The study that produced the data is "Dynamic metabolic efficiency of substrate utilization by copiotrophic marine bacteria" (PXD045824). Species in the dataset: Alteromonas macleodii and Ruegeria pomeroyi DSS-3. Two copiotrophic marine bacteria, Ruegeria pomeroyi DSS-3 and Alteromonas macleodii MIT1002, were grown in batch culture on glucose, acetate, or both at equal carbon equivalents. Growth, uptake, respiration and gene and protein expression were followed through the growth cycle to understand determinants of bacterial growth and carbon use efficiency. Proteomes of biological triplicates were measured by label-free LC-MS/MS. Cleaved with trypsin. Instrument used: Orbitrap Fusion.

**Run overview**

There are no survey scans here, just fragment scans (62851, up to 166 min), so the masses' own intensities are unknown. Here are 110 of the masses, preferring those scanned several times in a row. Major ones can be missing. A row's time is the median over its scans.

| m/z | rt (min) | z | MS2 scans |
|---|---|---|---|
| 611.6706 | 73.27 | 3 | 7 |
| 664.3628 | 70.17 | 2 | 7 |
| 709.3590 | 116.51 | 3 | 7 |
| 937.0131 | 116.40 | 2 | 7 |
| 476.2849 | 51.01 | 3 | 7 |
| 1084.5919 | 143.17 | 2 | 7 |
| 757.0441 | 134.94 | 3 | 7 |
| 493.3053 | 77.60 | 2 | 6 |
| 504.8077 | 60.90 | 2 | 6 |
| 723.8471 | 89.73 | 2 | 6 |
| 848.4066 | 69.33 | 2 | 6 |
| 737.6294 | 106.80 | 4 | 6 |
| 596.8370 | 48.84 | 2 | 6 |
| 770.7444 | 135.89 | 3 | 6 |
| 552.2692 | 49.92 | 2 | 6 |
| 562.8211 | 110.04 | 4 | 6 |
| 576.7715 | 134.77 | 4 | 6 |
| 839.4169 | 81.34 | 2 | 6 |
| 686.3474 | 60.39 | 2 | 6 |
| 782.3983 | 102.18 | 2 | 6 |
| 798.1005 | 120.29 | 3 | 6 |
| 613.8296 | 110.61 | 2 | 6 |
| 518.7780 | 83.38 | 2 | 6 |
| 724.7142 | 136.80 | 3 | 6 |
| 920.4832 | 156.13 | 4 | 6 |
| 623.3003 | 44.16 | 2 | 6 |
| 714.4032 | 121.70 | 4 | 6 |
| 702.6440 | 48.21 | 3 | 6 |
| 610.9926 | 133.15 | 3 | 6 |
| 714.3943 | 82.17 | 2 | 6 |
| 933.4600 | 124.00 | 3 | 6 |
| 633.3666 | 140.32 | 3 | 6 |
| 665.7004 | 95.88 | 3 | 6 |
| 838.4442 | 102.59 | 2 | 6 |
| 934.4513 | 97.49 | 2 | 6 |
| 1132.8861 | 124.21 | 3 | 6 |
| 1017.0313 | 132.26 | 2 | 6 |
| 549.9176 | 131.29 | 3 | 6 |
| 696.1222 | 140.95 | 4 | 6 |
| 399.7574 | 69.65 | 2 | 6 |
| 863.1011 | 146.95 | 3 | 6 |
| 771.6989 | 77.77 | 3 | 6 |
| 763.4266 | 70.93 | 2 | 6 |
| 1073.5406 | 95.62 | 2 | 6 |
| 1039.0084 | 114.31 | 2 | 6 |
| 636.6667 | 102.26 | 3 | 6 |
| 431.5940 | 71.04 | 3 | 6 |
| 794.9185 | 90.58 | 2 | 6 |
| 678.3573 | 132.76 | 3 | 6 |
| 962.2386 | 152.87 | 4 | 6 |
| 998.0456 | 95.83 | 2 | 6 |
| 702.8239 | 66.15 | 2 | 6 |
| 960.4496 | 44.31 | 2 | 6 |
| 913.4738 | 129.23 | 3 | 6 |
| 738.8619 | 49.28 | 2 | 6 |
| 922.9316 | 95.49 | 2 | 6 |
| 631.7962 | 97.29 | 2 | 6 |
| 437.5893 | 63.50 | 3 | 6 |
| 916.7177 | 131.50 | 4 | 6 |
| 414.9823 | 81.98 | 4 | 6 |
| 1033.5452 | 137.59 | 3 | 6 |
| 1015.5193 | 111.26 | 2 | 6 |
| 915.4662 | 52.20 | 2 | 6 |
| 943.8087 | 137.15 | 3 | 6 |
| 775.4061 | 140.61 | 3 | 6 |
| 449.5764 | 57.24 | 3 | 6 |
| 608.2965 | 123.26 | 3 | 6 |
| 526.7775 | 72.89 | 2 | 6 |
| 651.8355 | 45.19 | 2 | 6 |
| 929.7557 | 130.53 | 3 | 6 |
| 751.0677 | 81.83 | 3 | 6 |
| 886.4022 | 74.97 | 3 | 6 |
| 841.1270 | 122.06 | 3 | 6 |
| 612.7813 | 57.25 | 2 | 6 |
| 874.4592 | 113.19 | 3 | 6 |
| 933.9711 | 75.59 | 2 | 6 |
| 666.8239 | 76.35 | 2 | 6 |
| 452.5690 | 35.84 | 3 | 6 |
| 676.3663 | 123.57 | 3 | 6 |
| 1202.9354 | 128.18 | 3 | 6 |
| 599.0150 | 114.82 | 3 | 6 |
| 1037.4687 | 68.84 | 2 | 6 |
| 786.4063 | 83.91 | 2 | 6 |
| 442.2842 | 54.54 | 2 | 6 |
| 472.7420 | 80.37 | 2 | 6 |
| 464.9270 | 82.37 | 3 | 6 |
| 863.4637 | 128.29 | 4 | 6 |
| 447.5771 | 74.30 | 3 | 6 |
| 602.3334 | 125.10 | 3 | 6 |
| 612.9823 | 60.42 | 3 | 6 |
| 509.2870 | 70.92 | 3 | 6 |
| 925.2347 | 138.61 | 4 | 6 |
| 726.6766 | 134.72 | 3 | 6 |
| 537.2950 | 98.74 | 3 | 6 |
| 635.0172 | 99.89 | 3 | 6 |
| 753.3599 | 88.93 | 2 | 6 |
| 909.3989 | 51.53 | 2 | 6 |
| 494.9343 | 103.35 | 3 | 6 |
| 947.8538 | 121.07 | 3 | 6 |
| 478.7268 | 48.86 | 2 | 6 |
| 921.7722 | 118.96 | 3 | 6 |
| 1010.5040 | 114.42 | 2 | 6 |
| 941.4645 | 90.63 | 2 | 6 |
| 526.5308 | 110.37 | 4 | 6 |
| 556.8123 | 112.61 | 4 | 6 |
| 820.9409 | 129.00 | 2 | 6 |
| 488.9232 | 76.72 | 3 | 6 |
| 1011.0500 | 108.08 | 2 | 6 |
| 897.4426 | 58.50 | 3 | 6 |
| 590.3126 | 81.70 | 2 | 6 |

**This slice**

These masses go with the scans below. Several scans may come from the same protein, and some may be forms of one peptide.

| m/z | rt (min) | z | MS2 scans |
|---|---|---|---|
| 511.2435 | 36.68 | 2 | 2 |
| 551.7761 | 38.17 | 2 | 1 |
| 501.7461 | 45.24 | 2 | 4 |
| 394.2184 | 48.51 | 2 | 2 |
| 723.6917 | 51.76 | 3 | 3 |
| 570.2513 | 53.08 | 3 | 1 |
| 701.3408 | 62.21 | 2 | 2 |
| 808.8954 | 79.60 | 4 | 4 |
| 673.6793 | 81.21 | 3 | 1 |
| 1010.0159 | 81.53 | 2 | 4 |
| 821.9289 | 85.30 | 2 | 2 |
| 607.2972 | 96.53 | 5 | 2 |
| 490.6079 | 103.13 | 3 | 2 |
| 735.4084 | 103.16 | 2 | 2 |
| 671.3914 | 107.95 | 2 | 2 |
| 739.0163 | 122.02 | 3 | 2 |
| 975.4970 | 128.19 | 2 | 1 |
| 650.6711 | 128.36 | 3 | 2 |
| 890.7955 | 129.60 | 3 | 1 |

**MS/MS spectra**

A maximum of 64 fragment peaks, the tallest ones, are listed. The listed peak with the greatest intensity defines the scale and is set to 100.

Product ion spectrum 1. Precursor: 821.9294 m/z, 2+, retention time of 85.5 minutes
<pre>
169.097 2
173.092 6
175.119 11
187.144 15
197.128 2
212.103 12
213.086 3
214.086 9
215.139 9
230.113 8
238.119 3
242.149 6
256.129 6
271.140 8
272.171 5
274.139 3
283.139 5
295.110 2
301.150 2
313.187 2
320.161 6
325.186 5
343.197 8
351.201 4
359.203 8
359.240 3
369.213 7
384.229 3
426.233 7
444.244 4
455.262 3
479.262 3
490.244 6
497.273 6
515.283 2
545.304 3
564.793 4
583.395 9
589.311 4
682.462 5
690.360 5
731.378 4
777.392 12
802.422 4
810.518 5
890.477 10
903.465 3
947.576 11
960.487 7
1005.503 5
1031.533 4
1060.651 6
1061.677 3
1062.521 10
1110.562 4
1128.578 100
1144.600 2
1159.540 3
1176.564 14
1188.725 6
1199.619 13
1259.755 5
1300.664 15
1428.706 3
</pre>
Peptide: TLQTAPAGTAWGEAIR - near certain, 99%
Source protein: Cytochrome c-type biogenesis protein CycH (cycH, Q5LQY3)
Marked peaks: 169.10 -> internal AP, 173.09 -> internal TA, 175.12 -> y1, 187.14 -> a2, 197.13 -> b2-H2O, 212.10 -> internal QT-H2O, 215.14 -> b2, 230.11 -> internal QT, 242.15 -> internal LQ, 283.14 -> internal QTA-H2O, 301.15 -> internal QTA, 325.19 -> b3-H2O, 343.20 -> b3, 359.24 -> y3, 426.23 -> b4-H2O, 444.24 -> b4, 497.27 -> b5-H2O, 515.28 -> b5, 545.30 -> y5, 564.79 -> y11++, 731.38 -> y6, 802.42 -> y7, 903.47 -> y8, 960.49 -> y9, 1031.53 -> y10, 1110.56 -> y11-H2O, 1128.58 -> y11, 1199.62 -> y12, 1300.66 -> y13
Likely also present: AAQLAQLHQVPVLVR, 2+, precursor 821.99. Ions: 271.14 -> b3, 455.26 -> b5, 583.40 -> y5, 682.46 -> y6, 810.52 -> y7, 947.58 -> y8, 1188.73 -> y10, 1259.76 -> y11

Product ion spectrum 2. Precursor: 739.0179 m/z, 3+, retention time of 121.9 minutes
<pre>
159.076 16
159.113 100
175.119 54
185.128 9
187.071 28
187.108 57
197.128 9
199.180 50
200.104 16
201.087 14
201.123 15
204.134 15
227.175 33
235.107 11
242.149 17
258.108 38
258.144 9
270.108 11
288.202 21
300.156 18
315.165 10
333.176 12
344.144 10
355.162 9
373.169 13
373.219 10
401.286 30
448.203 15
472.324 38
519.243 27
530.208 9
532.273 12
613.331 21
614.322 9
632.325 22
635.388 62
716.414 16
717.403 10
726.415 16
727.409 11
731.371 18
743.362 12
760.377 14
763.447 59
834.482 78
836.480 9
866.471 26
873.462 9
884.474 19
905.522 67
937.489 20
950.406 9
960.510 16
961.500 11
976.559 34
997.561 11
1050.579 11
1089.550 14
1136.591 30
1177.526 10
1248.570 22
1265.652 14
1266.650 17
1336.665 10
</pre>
Peptide: SVADLDDYAEC[Carbamidomethyl]AAAQYALIR - near certain, 99%
Source protein: Lipoprotein, putative (SPO2773, Q5LPS6)
Marked peaks: 159.08 -> internal AD-CO, 159.11 -> a2, 175.12 -> y1, 185.13 -> internal AL, 187.07 -> internal AD, 187.11 -> b2, 199.18 -> internal LI-CO, 200.10 -> internal AQ, 201.09 -> internal AE, 227.18 -> internal LI, 235.11 -> internal YA, 258.14 -> b3, 288.20 -> y2, 300.16 -> internal ADL, 344.14 -> internal DLD, 355.16 -> b4-H2O, 373.17 -> b4, 401.29 -> y3, 472.32 -> y4, 635.39 -> y5, 763.45 -> y6, 834.48 -> y7, 905.52 -> y8, 950.41 -> b9, 976.56 -> y9, 1136.59 -> y10, 1336.67 -> y12
Likely also present: KANADLIGTIQESLQIADEGK, 3+, precursor 738.72. Ions: 204.13 -> y2, 333.18 -> y3, 448.20 -> y4, 519.24 -> y5, 613.33 -> b6, 632.33 -> y6, 726.42 -> b7, 873.46 -> y8, 997.56 -> b10

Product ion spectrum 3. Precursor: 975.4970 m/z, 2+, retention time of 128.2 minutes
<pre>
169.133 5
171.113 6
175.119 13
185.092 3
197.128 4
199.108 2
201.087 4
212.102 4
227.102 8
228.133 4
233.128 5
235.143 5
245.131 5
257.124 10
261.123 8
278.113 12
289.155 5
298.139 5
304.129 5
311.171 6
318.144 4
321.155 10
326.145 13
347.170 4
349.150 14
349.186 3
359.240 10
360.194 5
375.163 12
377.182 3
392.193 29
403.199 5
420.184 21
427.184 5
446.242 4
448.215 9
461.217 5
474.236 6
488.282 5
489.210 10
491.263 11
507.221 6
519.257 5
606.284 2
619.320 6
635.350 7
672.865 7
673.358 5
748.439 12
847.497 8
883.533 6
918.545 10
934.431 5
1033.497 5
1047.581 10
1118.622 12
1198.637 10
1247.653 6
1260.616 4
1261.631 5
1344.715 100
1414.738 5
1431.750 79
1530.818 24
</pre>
Peptide: AAGGYVSPEAEAVLFEALR - near certain, 99%
Source protein: Cytochrome c-type biogenesis protein CycH (cycH, Q5LQY3)
Marked peaks: 171.11 -> internal AV, 175.12 -> y1, 185.09 -> internal SP, 199.11 -> internal PE-CO, 201.09 -> internal EA, 227.10 -> internal PE, 257.12 -> b4, 278.11 -> internal GGY, 298.14 -> internal PEA, 349.15 -> internal AGGY, 359.24 -> y3, 377.18 -> internal GGYV, 392.19 -> a5, 420.18 -> b5, 427.18 -> internal PEAE, 488.28 -> y4, 491.26 -> a6, 519.26 -> b6, 606.28 -> b7, 635.35 -> y5, 672.87 -> y12++, 748.44 -> y6, 847.50 -> y7, 918.55 -> y8, 1047.58 -> y9, 1118.62 -> y10, 1247.65 -> y11, 1344.72 -> y12, 1414.74 -> y13-NH3, 1431.75 -> y13, 1530.82 -> y14

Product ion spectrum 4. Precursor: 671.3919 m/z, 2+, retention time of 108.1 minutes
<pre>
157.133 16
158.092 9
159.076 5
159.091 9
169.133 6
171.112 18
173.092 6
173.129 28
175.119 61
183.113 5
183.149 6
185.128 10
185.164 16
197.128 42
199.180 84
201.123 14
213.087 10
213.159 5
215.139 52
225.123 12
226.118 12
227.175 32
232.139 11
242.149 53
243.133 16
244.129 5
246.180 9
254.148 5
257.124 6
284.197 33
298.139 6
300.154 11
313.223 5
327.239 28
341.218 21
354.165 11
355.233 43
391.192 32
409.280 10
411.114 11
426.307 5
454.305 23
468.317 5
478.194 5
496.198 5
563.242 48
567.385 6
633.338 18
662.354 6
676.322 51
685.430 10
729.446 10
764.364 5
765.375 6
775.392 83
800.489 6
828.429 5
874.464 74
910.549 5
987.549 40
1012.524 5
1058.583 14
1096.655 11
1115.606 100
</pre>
Peptide: LIGALVVLGDTDR - near certain, 99%
Source protein: Cytochrome c-type biogenesis protein CycH (cycH, Q5LQY3)
Marked peaks: 157.13 -> internal AL-CO, 158.09 -> y1-NH3, 171.11 -> internal IG, 175.12 -> y1, 185.13 -> internal AL, 185.16 -> internal LV-CO, 199.18 -> a2, 213.16 -> internal LV, 227.18 -> b2, 242.15 -> internal IGA, 284.20 -> b3, 327.24 -> a4, 341.22 -> internal GALV, 355.23 -> b4, 391.19 -> y3, 468.32 -> b5, 563.24 -> y5, 567.39 -> b6, 676.32 -> y6, 775.39 -> y7, 874.46 -> y8, 987.55 -> y9, 1058.58 -> y10, 1115.61 -> y11

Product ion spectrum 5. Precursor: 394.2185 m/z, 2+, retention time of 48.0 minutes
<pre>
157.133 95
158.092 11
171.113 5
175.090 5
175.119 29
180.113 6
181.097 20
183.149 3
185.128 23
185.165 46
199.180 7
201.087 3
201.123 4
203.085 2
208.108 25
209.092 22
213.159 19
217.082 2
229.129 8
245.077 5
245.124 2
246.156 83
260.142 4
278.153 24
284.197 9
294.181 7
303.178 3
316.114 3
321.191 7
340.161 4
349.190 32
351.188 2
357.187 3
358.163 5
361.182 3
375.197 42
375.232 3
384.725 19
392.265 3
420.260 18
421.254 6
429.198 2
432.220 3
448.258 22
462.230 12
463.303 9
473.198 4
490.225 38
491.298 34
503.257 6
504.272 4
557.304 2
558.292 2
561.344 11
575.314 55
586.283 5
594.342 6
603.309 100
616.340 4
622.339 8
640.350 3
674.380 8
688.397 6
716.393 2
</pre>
Peptide: AILDEAR - likely, 65%; ALIDEAR - long shot, 35%
Source protein: Cytochrome c-type biogenesis protein CycH (cycH, Q5LQY3)
Marked peaks under the best match: 157.13 -> a2, 158.09 -> y1-NH3, 175.12 -> y1, 185.13 -> b2, 201.09 -> internal EA, 217.08 -> internal DE-CO, 229.13 -> y2-NH3, 245.08 -> internal DE, 246.16 -> y2, 316.11 -> internal DEA, 357.19 -> y3-H2O, 358.16 -> internal LDE, 375.20 -> y3, 429.20 -> internal LDEA, 473.20 -> y4-NH3, 490.23 -> y4, 586.28 -> y5-NH3, 603.31 -> y5, 716.39 -> y6
Likely also present: QPIVAMK, 2+, precursor 393.73. Ions: 278.15 -> y2, 349.19 -> y3, 448.26 -> y4, 561.34 -> y5, 640.35 -> b6

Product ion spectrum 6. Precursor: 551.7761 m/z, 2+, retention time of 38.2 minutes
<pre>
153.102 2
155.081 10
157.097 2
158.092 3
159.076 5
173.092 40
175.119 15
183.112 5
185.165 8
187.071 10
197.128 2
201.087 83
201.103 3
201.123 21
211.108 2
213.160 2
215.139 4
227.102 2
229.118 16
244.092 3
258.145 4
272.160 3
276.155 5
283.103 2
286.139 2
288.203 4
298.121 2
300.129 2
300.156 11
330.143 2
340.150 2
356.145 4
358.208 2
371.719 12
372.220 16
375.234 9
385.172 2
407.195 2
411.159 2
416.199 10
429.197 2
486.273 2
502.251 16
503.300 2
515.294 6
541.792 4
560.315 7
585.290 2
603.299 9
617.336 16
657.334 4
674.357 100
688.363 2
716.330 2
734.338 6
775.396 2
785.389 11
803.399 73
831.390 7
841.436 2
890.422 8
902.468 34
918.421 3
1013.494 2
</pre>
Peptide: AEVEGGGQSLR - near certain, 99%
Source protein: Cytochrome c-type biogenesis protein CycH (cycH, Q5LQY3)
Marked peaks: 158.09 -> y1-NH3, 173.09 -> a2, 175.12 -> y1, 183.11 -> internal SL-H2O, 201.09 -> b2, 201.12 -> internal SL, 211.11 -> internal EV-H2O, 229.12 -> internal EV, 244.09 -> internal EGG, 272.16 -> a3, 286.14 -> internal VEG, 288.20 -> y2, 300.13 -> internal GGGQ, 300.16 -> b3, 330.14 -> internal GGQS, 358.21 -> y3-NH3, 375.23 -> y3, 429.20 -> b4, 560.32 -> y5, 617.34 -> y6, 657.33 -> y7-NH3, 674.36 -> y7, 785.39 -> y8-H2O, 803.40 -> y8, 902.47 -> y9, 1013.49 -> y10-H2O
Likely also present: GESPMTPEEK, 2+, precursor 552.75. Ions: 187.07 -> b2, 276.16 -> y2, 502.25 -> y4, 603.30 -> y5, 734.34 -> y6, 831.39 -> y7, 918.42 -> y8

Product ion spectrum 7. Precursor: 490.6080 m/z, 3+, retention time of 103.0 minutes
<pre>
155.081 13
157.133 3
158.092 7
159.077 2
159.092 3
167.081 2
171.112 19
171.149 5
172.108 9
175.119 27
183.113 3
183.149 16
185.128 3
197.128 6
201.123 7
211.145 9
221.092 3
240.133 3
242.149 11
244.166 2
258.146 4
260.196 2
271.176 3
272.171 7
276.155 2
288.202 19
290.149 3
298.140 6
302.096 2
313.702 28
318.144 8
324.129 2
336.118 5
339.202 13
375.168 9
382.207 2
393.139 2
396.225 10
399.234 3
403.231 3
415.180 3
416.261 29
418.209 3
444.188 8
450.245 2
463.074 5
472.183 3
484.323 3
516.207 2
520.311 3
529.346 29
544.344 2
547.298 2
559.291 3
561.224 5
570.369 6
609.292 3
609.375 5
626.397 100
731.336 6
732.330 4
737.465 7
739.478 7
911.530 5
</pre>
Peptide: LGAPGYGDLPLQLR - near certain, 99%
Source protein: Cytochrome c-type biogenesis protein CycH (cycH, Q5LQY3)
Marked peaks: 155.08 -> internal PG, 158.09 -> y1-NH3, 171.11 -> b2, 175.12 -> y1, 183.15 -> internal LP-CO, 211.15 -> internal LP, 221.09 -> internal GY, 242.15 -> b3, 271.18 -> y2-NH3, 288.20 -> y2, 313.70 -> y5++, 318.14 -> internal PGY, 336.12 -> internal YGD, 339.20 -> b4, 375.17 -> internal PGYG, 393.14 -> internal GYGD, 396.23 -> b5, 399.23 -> y3-NH3, 416.26 -> y3, 529.35 -> y4, 559.29 -> b6, 609.38 -> y5-NH3, 626.40 -> y5, 731.34 -> b8, 739.48 -> y6, 911.53 -> y8

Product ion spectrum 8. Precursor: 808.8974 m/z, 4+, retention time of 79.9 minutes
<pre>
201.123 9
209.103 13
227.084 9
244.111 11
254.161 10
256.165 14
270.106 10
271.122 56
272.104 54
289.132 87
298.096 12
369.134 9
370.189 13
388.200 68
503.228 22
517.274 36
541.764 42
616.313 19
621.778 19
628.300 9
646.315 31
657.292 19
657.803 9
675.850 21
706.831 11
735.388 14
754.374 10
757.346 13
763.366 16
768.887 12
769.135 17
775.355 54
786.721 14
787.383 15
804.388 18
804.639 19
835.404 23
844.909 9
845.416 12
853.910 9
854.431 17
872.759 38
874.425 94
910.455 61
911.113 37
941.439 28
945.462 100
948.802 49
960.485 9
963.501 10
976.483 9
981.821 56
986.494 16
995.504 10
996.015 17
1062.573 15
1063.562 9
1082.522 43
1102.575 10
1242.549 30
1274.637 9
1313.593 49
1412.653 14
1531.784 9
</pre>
Peptide: unknown
Seems to contain ions of: C[Carbamidomethyl]KVDLPRPQQQPDGSLVAC[Carbamidomethyl]HAVEEGRLGD, 4+, precursor 808.65. Ions: 289.13 -> b2, 388.20 -> b3, 503.23 -> b4, 517.27 -> y5, 616.31 -> b5, 646.32 -> y6, 775.36 -> y7, 874.43 -> y8, 945.46 -> y9, 1082.52 -> y10, 1242.55 -> y11, 1313.59 -> y12, 1412.65 -> y13

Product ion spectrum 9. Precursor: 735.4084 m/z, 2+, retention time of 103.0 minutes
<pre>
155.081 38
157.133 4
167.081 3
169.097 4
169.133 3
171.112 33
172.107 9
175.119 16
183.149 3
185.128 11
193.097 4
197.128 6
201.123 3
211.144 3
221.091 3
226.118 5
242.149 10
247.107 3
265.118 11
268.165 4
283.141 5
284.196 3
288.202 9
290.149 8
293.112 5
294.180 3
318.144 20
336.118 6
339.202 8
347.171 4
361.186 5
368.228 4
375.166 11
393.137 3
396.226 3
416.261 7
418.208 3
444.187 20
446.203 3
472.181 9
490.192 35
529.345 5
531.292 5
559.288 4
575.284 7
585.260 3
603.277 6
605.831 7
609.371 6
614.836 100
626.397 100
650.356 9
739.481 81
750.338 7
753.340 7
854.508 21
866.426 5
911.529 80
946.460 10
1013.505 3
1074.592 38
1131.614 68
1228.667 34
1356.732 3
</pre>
The same neutral mass as scan 7, in a different charge state and at about the same time. The peaks in common include scan 7's b6, y1, y2, y3, y4, y5, y6 and y8.
Peptide: LGAPGYGDLPLQLR - near certain, 99%
Source protein: Cytochrome c-type biogenesis protein CycH (cycH, Q5LQY3)
Marked peaks: 155.08 -> internal PG, 169.10 -> internal AP, 171.11 -> b2, 175.12 -> y1, 183.15 -> internal LP-CO, 193.10 -> internal GY-CO, 211.14 -> internal LP, 221.09 -> internal GY, 226.12 -> internal GAP, 242.15 -> b3, 283.14 -> internal GAPG, 288.20 -> y2, 318.14 -> internal PGY, 336.12 -> internal YGD, 339.20 -> b4, 368.23 -> a5, 375.17 -> internal PGYG, 393.14 -> internal GYGD, 396.23 -> b5, 416.26 -> y3, 490.19 -> internal PGYGD, 529.35 -> y4, 531.29 -> a6, 559.29 -> b6, 603.28 -> internal PGYGDL, 605.83 -> y11-H2O++, 609.37 -> y5-NH3, 614.84 -> y11++, 626.40 -> y5, 650.36 -> y12++, 739.48 -> y6, 854.51 -> y7, 911.53 -> y8, 1074.59 -> y9, 1131.61 -> y10, 1228.67 -> y11, 1356.73 -> y13

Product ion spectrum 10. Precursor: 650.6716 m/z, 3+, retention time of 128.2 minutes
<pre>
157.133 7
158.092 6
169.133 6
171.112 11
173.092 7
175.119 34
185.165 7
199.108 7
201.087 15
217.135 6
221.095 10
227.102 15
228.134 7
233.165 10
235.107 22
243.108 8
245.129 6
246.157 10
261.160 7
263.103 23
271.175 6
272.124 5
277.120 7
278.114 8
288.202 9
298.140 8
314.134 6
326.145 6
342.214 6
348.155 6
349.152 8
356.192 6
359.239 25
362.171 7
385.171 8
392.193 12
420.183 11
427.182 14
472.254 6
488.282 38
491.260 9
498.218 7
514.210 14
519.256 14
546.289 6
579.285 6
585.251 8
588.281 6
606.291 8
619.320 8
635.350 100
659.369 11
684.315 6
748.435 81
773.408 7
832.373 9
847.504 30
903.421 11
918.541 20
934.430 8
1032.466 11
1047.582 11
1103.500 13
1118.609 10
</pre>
Same neutral mass as scan 3, in a different charge state and at about the same time. Shared peaks include scan 3's y1, y3, y4, y5, y6, y7, y8 and y9.
Peptide: AAGGYVSPEAEAVLFEALR - near certain, 99%
Source protein: Cytochrome c-type biogenesis protein CycH (cycH, Q5LQY3)
Marked peaks: 158.09 -> y1-NH3, 171.11 -> internal AV, 173.09 -> internal EA-CO, 175.12 -> y1, 199.11 -> internal PE-CO, 201.09 -> internal EA, 227.10 -> internal PE, 233.17 -> internal LF-CO, 261.16 -> internal LF, 271.18 -> y2-NH3, 272.12 -> internal AEA, 277.12 -> internal FE, 278.11 -> internal GGY, 288.20 -> y2, 298.14 -> internal PEA, 314.13 -> internal SPE, 342.21 -> y3-NH3, 348.16 -> internal FEA, 349.15 -> internal AGGY, 359.24 -> y3, 385.17 -> internal SPEA, 392.19 -> a5, 420.18 -> b5, 427.18 -> internal PEAE, 488.28 -> y4, 491.26 -> a6, 498.22 -> internal PEAEA, 519.26 -> b6, 588.28 -> b7-H2O, 606.29 -> b7, 635.35 -> y5, 748.44 -> y6, 847.50 -> y7, 903.42 -> b10, 918.54 -> y8, 1032.47 -> b11, 1047.58 -> y9, 1103.50 -> b12

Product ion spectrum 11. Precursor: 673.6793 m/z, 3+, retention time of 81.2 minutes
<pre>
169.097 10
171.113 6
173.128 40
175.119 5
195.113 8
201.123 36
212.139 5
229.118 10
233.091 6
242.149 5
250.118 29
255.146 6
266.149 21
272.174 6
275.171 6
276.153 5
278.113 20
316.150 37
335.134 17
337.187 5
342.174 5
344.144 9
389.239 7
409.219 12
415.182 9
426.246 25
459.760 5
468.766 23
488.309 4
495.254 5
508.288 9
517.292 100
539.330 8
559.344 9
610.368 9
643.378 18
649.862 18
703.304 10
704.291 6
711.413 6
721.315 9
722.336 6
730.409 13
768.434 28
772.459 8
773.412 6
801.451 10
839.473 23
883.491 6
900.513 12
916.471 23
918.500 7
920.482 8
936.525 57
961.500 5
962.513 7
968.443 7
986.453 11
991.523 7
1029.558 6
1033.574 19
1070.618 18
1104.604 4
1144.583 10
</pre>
Peptide: AGVNDYTPPAPPAGTALPGPR - near certain, 99%
Source protein: Cytochrome c-type biogenesis protein CycH (cycH, Q5LQY3)
Marked peaks: 169.10 -> internal PA, 175.12 -> y1, 195.11 -> internal PP, 255.15 -> y2-NH3, 266.15 -> internal PPA, 272.17 -> y2, 337.19 -> internal APPA, 342.17 -> b4, 409.22 -> y4-NH3, 426.25 -> y4, 459.76 -> y10-H2O++, 468.77 -> y10++, 495.25 -> internal PPAGTA, 508.29 -> y11-H2O++, 517.29 -> y11++, 539.33 -> y5, 610.37 -> y6, 649.86 -> y14++, 703.30 -> b7-H2O, 704.29 -> b7-NH3, 711.41 -> y7, 721.32 -> b7, 768.43 -> y8, 773.41 -> y16-NH3++, 839.47 -> y9, 936.53 -> y10, 968.44 -> b10-H2O, 986.45 -> b10, 1033.57 -> y11, 1104.60 -> y12
Likely also present: NYGIQNVAVIEK, 2+, precursor 674.37. Ions: 276.15 -> y2, 278.11 -> b2, 335.13 -> b3, 389.24 -> y3, 488.31 -> y4, 559.34 -> y5, 772.46 -> y7, 900.51 -> y8, 1070.62 -> y10

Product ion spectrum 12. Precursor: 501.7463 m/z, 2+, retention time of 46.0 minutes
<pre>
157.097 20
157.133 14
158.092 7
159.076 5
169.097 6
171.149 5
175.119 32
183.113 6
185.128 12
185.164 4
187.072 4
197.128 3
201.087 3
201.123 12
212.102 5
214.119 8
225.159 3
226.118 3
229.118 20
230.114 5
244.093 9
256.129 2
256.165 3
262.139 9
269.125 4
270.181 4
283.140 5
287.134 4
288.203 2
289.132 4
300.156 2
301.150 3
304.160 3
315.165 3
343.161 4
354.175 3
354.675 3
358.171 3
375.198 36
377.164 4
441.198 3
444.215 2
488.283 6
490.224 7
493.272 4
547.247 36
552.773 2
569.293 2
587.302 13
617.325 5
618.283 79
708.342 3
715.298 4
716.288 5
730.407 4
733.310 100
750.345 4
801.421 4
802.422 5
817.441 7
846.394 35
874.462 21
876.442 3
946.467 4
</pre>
Peptide: GVIDAGDAER - near certain, 99%
Source protein: Cytochrome c-type biogenesis protein CycH (cycH, Q5LQY3)
Marked peaks: 157.10 -> b2, 158.09 -> y1-NH3, 159.08 -> internal DA-CO, 175.12 -> y1, 187.07 -> internal DA, 201.09 -> internal AE, 201.12 -> internal ID-CO, 229.12 -> internal ID, 244.09 -> internal DAG, 270.18 -> b3, 287.13 -> y2-NH3, 300.16 -> internal IDA, 304.16 -> y2, 358.17 -> y3-NH3, 375.20 -> y3, 490.22 -> y4, 547.25 -> y5, 618.28 -> y6, 715.30 -> y7-H2O, 716.29 -> y7-NH3, 733.31 -> y7, 846.39 -> y8
Likely also present: KGSLEALER, 2+, precursor 501.78. Ions: 488.28 -> y4, 617.33 -> y5, 730.41 -> y6, 817.44 -> y7, 874.46 -> y8

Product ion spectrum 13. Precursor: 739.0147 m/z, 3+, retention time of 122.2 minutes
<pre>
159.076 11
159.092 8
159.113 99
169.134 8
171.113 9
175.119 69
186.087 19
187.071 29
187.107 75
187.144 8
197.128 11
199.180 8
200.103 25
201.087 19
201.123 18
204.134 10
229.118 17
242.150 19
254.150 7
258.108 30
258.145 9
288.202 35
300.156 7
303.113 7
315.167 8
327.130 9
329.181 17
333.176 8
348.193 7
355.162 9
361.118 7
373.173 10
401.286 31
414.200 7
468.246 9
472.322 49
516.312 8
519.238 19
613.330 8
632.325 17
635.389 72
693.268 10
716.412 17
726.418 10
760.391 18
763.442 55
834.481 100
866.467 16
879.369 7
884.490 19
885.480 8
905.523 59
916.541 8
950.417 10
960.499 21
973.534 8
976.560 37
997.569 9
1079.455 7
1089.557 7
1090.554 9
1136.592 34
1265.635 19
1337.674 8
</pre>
Same precursor as scan 2 and at about the same time. The peaks in common include scan 2's y3, y4, y5, y6, y7, y8, y9 and y10.
Peptide: SVADLDDYAEC[Carbamidomethyl]AAAQYALIR - near certain, 99%
Source protein: Lipoprotein, putative (SPO2773, Q5LPS6)
Marked peaks: 159.08 -> internal AD-CO, 159.11 -> a2, 171.11 -> internal VA, 175.12 -> y1, 187.07 -> internal AD, 187.11 -> b2, 200.10 -> internal AQ, 201.09 -> internal AE, 201.12 -> internal DL-CO, 229.12 -> internal DL, 258.15 -> b3, 288.20 -> y2, 300.16 -> internal ADL, 303.11 -> internal C[Carbamidomethyl]AA, 348.19 -> internal YAL, 355.16 -> b4-H2O, 361.12 -> internal AEC[Carbamidomethyl], 373.17 -> b4, 401.29 -> y3, 468.25 -> b5-H2O, 472.32 -> y4, 635.39 -> y5, 763.44 -> y6, 834.48 -> y7, 879.37 -> b8, 905.52 -> y8, 950.42 -> b9, 976.56 -> y9, 1079.46 -> b10, 1136.59 -> y10, 1265.64 -> y11
Likely also present: KANADLIGTIQESLQIADEGK, 3+, precursor 738.72. Ions: 204.13 -> y2, 333.18 -> y3, 519.24 -> y5, 613.33 -> b6, 632.33 -> y6, 726.42 -> b7, 884.49 -> b9, 960.50 -> y9, 997.57 -> b10

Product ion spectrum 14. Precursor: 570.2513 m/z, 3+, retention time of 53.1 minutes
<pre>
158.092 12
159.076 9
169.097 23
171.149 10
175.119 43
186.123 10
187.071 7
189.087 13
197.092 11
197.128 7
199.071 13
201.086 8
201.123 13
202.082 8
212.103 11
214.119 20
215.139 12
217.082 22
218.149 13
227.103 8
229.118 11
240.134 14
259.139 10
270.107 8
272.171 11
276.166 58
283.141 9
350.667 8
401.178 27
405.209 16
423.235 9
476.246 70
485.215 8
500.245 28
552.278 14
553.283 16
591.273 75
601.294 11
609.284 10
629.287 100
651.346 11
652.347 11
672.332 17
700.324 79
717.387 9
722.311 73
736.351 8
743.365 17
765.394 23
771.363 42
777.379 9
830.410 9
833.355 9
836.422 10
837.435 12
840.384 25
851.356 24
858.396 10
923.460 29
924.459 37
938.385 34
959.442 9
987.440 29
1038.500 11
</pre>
Peptide: REDVEAASEMDAETR - near certain, 99%
Source protein: Cytochrome c-type biogenesis protein CycH (cycH, Q5LQY3)
Marked peaks: 158.09 -> y1-NH3, 159.08 -> internal AS, 175.12 -> y1, 187.07 -> internal DA, 189.09 -> internal SE-CO, 199.07 -> internal SE-H2O, 201.09 -> internal EA, 201.12 -> internal VE-CO, 217.08 -> internal SE, 229.12 -> internal VE, 259.14 -> y2-NH3, 276.17 -> y2, 350.67 -> b6++, 401.18 -> b3, 405.21 -> y3, 476.25 -> y4, 485.22 -> b9-H2O++, 500.25 -> b4, 591.27 -> y5, 601.29 -> a5, 629.29 -> b5, 672.33 -> a6, 700.32 -> b6, 722.31 -> y6, 743.37 -> a7, 771.36 -> b7, 840.38 -> b8-H2O, 851.36 -> y7, 858.40 -> b8, 938.39 -> y8, 959.44 -> a9, 987.44 -> b9
Likely also present: VNSANVEFTR, 2+, precursor 568.79. Ions: 214.12 -> b2, 423.24 -> y3, 552.28 -> y4, 651.35 -> y5, 836.42 -> y7, 923.46 -> y8

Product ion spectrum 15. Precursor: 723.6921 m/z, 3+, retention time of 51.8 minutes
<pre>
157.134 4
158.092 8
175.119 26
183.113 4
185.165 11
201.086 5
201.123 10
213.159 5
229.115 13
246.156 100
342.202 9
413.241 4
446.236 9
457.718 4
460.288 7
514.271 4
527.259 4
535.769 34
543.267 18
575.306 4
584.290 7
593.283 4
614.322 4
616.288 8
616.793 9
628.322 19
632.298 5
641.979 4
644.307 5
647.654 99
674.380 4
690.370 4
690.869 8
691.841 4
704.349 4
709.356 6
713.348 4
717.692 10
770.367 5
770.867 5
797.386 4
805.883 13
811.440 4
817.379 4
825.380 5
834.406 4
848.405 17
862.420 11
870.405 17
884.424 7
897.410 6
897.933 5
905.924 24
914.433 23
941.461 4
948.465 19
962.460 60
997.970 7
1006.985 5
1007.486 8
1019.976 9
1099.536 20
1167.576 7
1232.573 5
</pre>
Peptide: LDIAEANRTDRPGQGEAEAR - near certain, 99%
Source protein: Cytochrome c-type biogenesis protein CycH (cycH, Q5LQY3)
Marked peaks: 158.09 -> y1-NH3, 175.12 -> y1, 201.09 -> internal AE, 201.12 -> a2, 229.12 -> b2, 246.16 -> y2, 342.20 -> b3, 413.24 -> b4, 446.24 -> y4, 457.72 -> y9++, 527.26 -> y10-NH3++, 535.77 -> y10++, 593.28 -> y11++, 628.32 -> b11++, 632.30 -> y6, 647.65 -> y18+++, 709.36 -> b7-H2O, 713.35 -> y13-NH3++, 717.69 -> prec-H2O+++, 770.37 -> y14-NH3++, 770.87 -> y14-NH3++ isotope, 805.88 -> y15-NH3++, 817.38 -> y8, 862.42 -> b16++, 870.41 -> y16-NH3++, 897.41 -> y9-NH3, 897.93 -> b17++, 905.92 -> y17-NH3++, 914.43 -> y9, 962.46 -> b18++, 997.97 -> b19++, 1019.98 -> y19-NH3++, 1099.54 -> b10

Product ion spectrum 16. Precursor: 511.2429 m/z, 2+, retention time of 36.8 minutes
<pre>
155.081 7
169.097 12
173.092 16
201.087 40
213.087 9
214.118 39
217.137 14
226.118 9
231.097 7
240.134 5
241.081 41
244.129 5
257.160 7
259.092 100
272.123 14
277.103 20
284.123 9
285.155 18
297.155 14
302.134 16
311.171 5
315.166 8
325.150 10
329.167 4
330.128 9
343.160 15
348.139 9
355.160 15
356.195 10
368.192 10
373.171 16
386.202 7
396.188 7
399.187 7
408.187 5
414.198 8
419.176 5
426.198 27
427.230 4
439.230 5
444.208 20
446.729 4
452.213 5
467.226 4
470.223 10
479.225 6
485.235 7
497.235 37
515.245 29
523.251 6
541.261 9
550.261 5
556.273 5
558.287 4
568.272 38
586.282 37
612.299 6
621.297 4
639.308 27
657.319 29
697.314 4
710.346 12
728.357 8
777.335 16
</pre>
Peptide: no confident match

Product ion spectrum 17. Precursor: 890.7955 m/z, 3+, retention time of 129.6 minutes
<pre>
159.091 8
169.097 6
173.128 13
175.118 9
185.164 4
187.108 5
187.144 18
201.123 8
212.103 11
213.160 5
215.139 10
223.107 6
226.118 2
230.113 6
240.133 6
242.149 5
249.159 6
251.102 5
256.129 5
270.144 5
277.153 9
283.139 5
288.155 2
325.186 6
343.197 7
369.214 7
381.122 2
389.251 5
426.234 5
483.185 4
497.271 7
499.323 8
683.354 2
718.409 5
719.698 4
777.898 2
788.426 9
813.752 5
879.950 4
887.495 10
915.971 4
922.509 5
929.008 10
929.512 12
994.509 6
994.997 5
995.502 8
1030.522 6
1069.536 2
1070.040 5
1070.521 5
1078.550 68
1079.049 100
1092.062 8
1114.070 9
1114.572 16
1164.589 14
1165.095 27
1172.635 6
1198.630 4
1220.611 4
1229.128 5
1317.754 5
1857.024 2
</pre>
Relative to scan 1, this peptide measures about 1027.52 Da heavier. Recurring here: that scan's b2, b3 and y1. Moved by the same mass, divided by the ion's charge: scan 1's y11++ to 1078.55 (y20++ here).
Peptide: TLQTAPAGTAWGEAIREQIGELAMR - very likely, 90%
Source protein: Cytochrome c-type biogenesis protein CycH (cycH, Q5LQY3)
Marked peaks: 159.09 -> W immonium, 175.12 -> y1, 187.14 -> a2, 212.10 -> internal AGT-H2O, 215.14 -> b2, 226.12 -> internal PAG, 230.11 -> internal AGT, 240.13 -> internal APA, 270.14 -> internal TAP, 325.19 -> b3-H2O, 343.20 -> b3, 426.23 -> b4-H2O, 497.27 -> b5-H2O, 777.90 -> y14-H2O++, 879.95 -> y15++, 994.51 -> y18++, 1069.54 -> y20-H2O++, 1070.04 -> y20-NH3++, 1078.55 -> y20++, 1079.05 -> y20++ isotope, 1114.07 -> y21++, 1114.57 -> y21++ isotope, 1164.59 -> y22++, 1165.10 -> y22++ isotope

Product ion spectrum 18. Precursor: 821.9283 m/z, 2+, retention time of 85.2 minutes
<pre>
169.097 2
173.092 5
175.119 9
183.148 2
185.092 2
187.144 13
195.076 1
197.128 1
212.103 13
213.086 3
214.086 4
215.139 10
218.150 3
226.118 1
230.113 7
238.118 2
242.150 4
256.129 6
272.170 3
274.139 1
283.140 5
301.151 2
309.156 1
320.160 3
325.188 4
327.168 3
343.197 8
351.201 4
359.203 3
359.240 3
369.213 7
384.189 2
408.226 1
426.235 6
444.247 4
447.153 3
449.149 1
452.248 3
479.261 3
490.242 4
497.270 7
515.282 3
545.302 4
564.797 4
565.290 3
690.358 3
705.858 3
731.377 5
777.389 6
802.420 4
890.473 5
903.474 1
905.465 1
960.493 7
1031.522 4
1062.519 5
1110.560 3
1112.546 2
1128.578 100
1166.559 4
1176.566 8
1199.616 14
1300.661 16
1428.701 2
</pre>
Same precursor as scan 1 and at about the same time. The peaks in common include that scan's y7, y8, y9, y10, y11, y11++, y12 and y13.
Peptide: TLQTAPAGTAWGEAIR - near certain, 99%
Source protein: Cytochrome c-type biogenesis protein CycH (cycH, Q5LQY3)
Marked peaks: 169.10 -> internal AP, 173.09 -> internal TA, 175.12 -> y1, 187.14 -> a2, 197.13 -> b2-H2O, 212.10 -> internal QT-H2O, 215.14 -> b2, 226.12 -> internal PAG, 230.11 -> internal QT, 242.15 -> internal LQ, 283.14 -> internal QTA-H2O, 301.15 -> internal QTA, 325.19 -> b3-H2O, 327.17 -> internal PAGT, 343.20 -> b3, 359.24 -> y3, 426.24 -> b4-H2O, 444.25 -> b4, 497.27 -> b5-H2O, 515.28 -> b5, 545.30 -> y5, 564.80 -> y11++, 705.86 -> y14-H2O++, 731.38 -> y6, 802.42 -> y7, 903.47 -> y8, 960.49 -> y9, 1031.52 -> y10, 1110.56 -> y11-H2O, 1128.58 -> y11, 1199.62 -> y12, 1300.66 -> y13

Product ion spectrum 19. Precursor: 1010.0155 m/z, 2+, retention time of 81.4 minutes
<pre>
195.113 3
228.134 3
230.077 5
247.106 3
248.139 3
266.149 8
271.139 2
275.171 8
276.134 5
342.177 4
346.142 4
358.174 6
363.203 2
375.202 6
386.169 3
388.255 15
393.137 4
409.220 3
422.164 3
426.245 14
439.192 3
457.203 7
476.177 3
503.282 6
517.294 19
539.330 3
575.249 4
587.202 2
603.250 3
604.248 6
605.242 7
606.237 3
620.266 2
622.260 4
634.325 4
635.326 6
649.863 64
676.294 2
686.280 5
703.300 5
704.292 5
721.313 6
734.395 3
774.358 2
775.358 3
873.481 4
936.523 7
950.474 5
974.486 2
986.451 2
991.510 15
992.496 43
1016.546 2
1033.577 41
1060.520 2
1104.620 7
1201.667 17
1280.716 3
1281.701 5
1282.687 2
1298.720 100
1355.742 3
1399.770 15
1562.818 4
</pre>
Same neutral mass as scan 11, at another charge and at about the same time. The peaks in common include scan 11's b10, y4, y5, y10, y11, y11++, y12 and y14++.
Peptide: AGVNDYTPPAPPAGTALPGPR - near certain, 99%
Source protein: Cytochrome c-type biogenesis protein CycH (cycH, Q5LQY3)
Marked peaks: 195.11 -> internal PP, 228.13 -> b3, 230.08 -> internal ND, 266.15 -> internal PPA, 271.14 -> internal GVN, 342.18 -> b4, 363.20 -> internal PPAP, 386.17 -> internal GVND, 393.14 -> internal NDY, 409.22 -> y4-NH3, 426.25 -> y4, 439.19 -> b5-H2O, 457.20 -> b5, 517.29 -> y11++, 539.33 -> y5, 620.27 -> b6, 649.86 -> y14++, 703.30 -> b7-H2O, 704.29 -> b7-NH3, 721.31 -> b7, 936.52 -> y10, 986.45 -> b10, 1016.55 -> y11-NH3, 1033.58 -> y11, 1104.62 -> y12, 1201.67 -> y13, 1280.72 -> y14-H2O, 1281.70 -> y14-NH3, 1298.72 -> y14, 1399.77 -> y15, 1562.82 -> y16

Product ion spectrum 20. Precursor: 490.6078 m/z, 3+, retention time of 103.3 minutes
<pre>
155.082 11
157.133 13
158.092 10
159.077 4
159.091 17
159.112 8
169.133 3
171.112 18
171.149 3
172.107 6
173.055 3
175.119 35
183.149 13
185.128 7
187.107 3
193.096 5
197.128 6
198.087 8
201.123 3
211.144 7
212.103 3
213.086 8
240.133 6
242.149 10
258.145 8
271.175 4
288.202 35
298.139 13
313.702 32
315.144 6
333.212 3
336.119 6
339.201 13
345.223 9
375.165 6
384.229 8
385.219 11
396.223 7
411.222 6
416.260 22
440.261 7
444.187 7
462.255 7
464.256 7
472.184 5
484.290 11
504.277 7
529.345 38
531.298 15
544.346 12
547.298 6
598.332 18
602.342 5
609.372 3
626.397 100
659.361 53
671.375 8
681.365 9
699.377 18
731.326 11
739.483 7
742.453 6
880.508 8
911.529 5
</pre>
The same precursor as scan 7 and at about the same time. Shared peaks include that scan's y1, y2, y3, y4, y5, y5++, y6 and y8.
Peptide: LGAPGYGDLPLQLR - near certain, 99%
Source protein: Cytochrome c-type biogenesis protein CycH (cycH, Q5LQY3)
Marked peaks: 155.08 -> internal PG, 158.09 -> y1-NH3, 171.11 -> b2, 173.06 -> internal GD, 175.12 -> y1, 183.15 -> internal LP-CO, 211.14 -> internal LP, 242.15 -> b3, 271.18 -> y2-NH3, 288.20 -> y2, 313.70 -> y5++, 336.12 -> internal YGD, 339.20 -> b4, 375.17 -> internal PGYG, 396.22 -> b5, 416.26 -> y3, 529.35 -> y4, 609.37 -> y5-NH3, 626.40 -> y5, 739.48 -> y6, 911.53 -> y8
Likely also present: RDIVNTLGAWVAR, 3+, precursor 490.94. Ions: 345.22 -> y3, 385.22 -> b3, 484.29 -> b4, 598.33 -> b5, 602.34 -> y5, 659.36 -> y6, 699.38 -> b6

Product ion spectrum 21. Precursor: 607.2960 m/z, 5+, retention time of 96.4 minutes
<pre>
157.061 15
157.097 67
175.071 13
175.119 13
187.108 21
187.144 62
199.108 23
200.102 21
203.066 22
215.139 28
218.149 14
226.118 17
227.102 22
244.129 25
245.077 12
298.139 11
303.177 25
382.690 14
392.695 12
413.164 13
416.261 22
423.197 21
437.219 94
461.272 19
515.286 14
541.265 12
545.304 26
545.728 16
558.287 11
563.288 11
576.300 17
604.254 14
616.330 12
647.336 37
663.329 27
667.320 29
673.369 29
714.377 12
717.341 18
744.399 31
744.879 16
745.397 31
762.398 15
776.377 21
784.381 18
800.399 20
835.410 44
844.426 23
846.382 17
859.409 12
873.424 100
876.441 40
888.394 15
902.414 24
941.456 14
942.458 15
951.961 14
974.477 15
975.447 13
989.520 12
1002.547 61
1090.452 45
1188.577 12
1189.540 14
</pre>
Peptide: not identified

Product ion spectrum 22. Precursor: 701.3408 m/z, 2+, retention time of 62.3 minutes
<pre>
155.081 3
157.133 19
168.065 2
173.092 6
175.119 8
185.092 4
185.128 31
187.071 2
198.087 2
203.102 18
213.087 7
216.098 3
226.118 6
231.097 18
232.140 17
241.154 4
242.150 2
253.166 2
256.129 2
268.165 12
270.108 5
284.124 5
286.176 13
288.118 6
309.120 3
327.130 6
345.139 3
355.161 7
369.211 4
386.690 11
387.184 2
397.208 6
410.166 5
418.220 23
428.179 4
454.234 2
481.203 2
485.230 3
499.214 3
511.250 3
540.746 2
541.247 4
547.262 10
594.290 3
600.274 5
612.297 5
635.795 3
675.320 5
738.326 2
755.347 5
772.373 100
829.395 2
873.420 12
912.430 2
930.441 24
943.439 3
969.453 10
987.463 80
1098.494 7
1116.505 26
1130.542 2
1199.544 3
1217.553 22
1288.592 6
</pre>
Peptide: LATEGGTPQEWGR - near certain, 99%
Source protein: Cytochrome c-type biogenesis protein CycH (cycH, Q5LQY3)
Marked peaks: 155.08 -> internal AT-H2O, 157.13 -> a2, 173.09 -> internal AT, 175.12 -> y1, 185.13 -> b2, 187.07 -> internal EG, 198.09 -> internal GGT-H2O, 203.10 -> internal TE-CO, 213.09 -> internal TE-H2O, 216.10 -> internal GGT, 226.12 -> internal PQ, 231.10 -> internal TE, 232.14 -> y2, 256.13 -> internal GTP, 268.17 -> b3-H2O, 270.11 -> internal TEG-H2O, 286.18 -> b3, 288.12 -> internal TEG, 345.14 -> internal TEGG, 355.16 -> internal PQE, 386.69 -> y6++, 397.21 -> b4-H2O, 418.22 -> y3, 485.23 -> y9-H2O++, 511.25 -> b6-H2O, 547.26 -> y4, 600.27 -> y11-H2O++, 612.30 -> b7-H2O, 635.80 -> y12-H2O++, 675.32 -> y5, 755.35 -> y6-NH3, 772.37 -> y6, 873.42 -> y7, 912.43 -> y8-H2O, 930.44 -> y8, 969.45 -> y9-H2O, 987.46 -> y9, 1098.49 -> y10-H2O, 1116.51 -> y10, 1199.54 -> y11-H2O, 1217.55 -> y11, 1288.59 -> y12

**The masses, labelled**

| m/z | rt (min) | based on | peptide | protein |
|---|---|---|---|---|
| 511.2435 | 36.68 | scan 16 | no label | - |
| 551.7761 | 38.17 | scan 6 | AEVEGGGQSLR | cycH |
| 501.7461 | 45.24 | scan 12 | GVIDAGDAER | cycH |
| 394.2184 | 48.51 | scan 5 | AILDEAR (I or L uncertain) | cycH |
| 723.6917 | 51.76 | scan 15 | LDIAEANRTDRPGQGEAEAR | cycH |
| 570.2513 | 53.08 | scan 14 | REDVEAASEMDAETR | cycH |
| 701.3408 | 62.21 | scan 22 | LATEGGTPQEWGR | cycH |
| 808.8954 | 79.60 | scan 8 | no label | - |
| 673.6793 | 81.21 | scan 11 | AGVNDYTPPAPPAGTALPGPR | cycH |
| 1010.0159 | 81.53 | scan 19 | AGVNDYTPPAPPAGTALPGPR | cycH |
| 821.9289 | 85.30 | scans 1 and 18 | TLQTAPAGTAWGEAIR | cycH |
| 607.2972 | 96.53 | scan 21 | no label | - |
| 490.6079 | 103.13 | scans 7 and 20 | LGAPGYGDLPLQLR | cycH |
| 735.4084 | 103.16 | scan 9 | LGAPGYGDLPLQLR | cycH |
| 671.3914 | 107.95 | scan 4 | LIGALVVLGDTDR | cycH |
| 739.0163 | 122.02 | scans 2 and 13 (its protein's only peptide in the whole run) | SVADLDDYAEC[Carbamidomethyl]AAAQYALIR | Lipoprotein, putative (Q5LPS6) (rests on one peptide) |
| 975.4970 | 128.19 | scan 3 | AAGGYVSPEAEAVLFEALR | cycH |
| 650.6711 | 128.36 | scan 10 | AAGGYVSPEAEAVLFEALR | cycH |
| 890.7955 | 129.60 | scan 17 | TLQTAPAGTAWGEAIREQIGELAMR | cycH |

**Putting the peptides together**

- Scans 1, 3, 4, 5, 6, 7, 9, 10, 11, 12, 14, 15, 17, 18, 19, 20 and 22: 12 peptides of Cytochrome c-type biogenesis protein CycH (cycH, Q5LQY3). These scans cover residues 54-63, 81-91, 115-148, 228-246, 278-338, 353-378 and 381-387 of its 411 residues.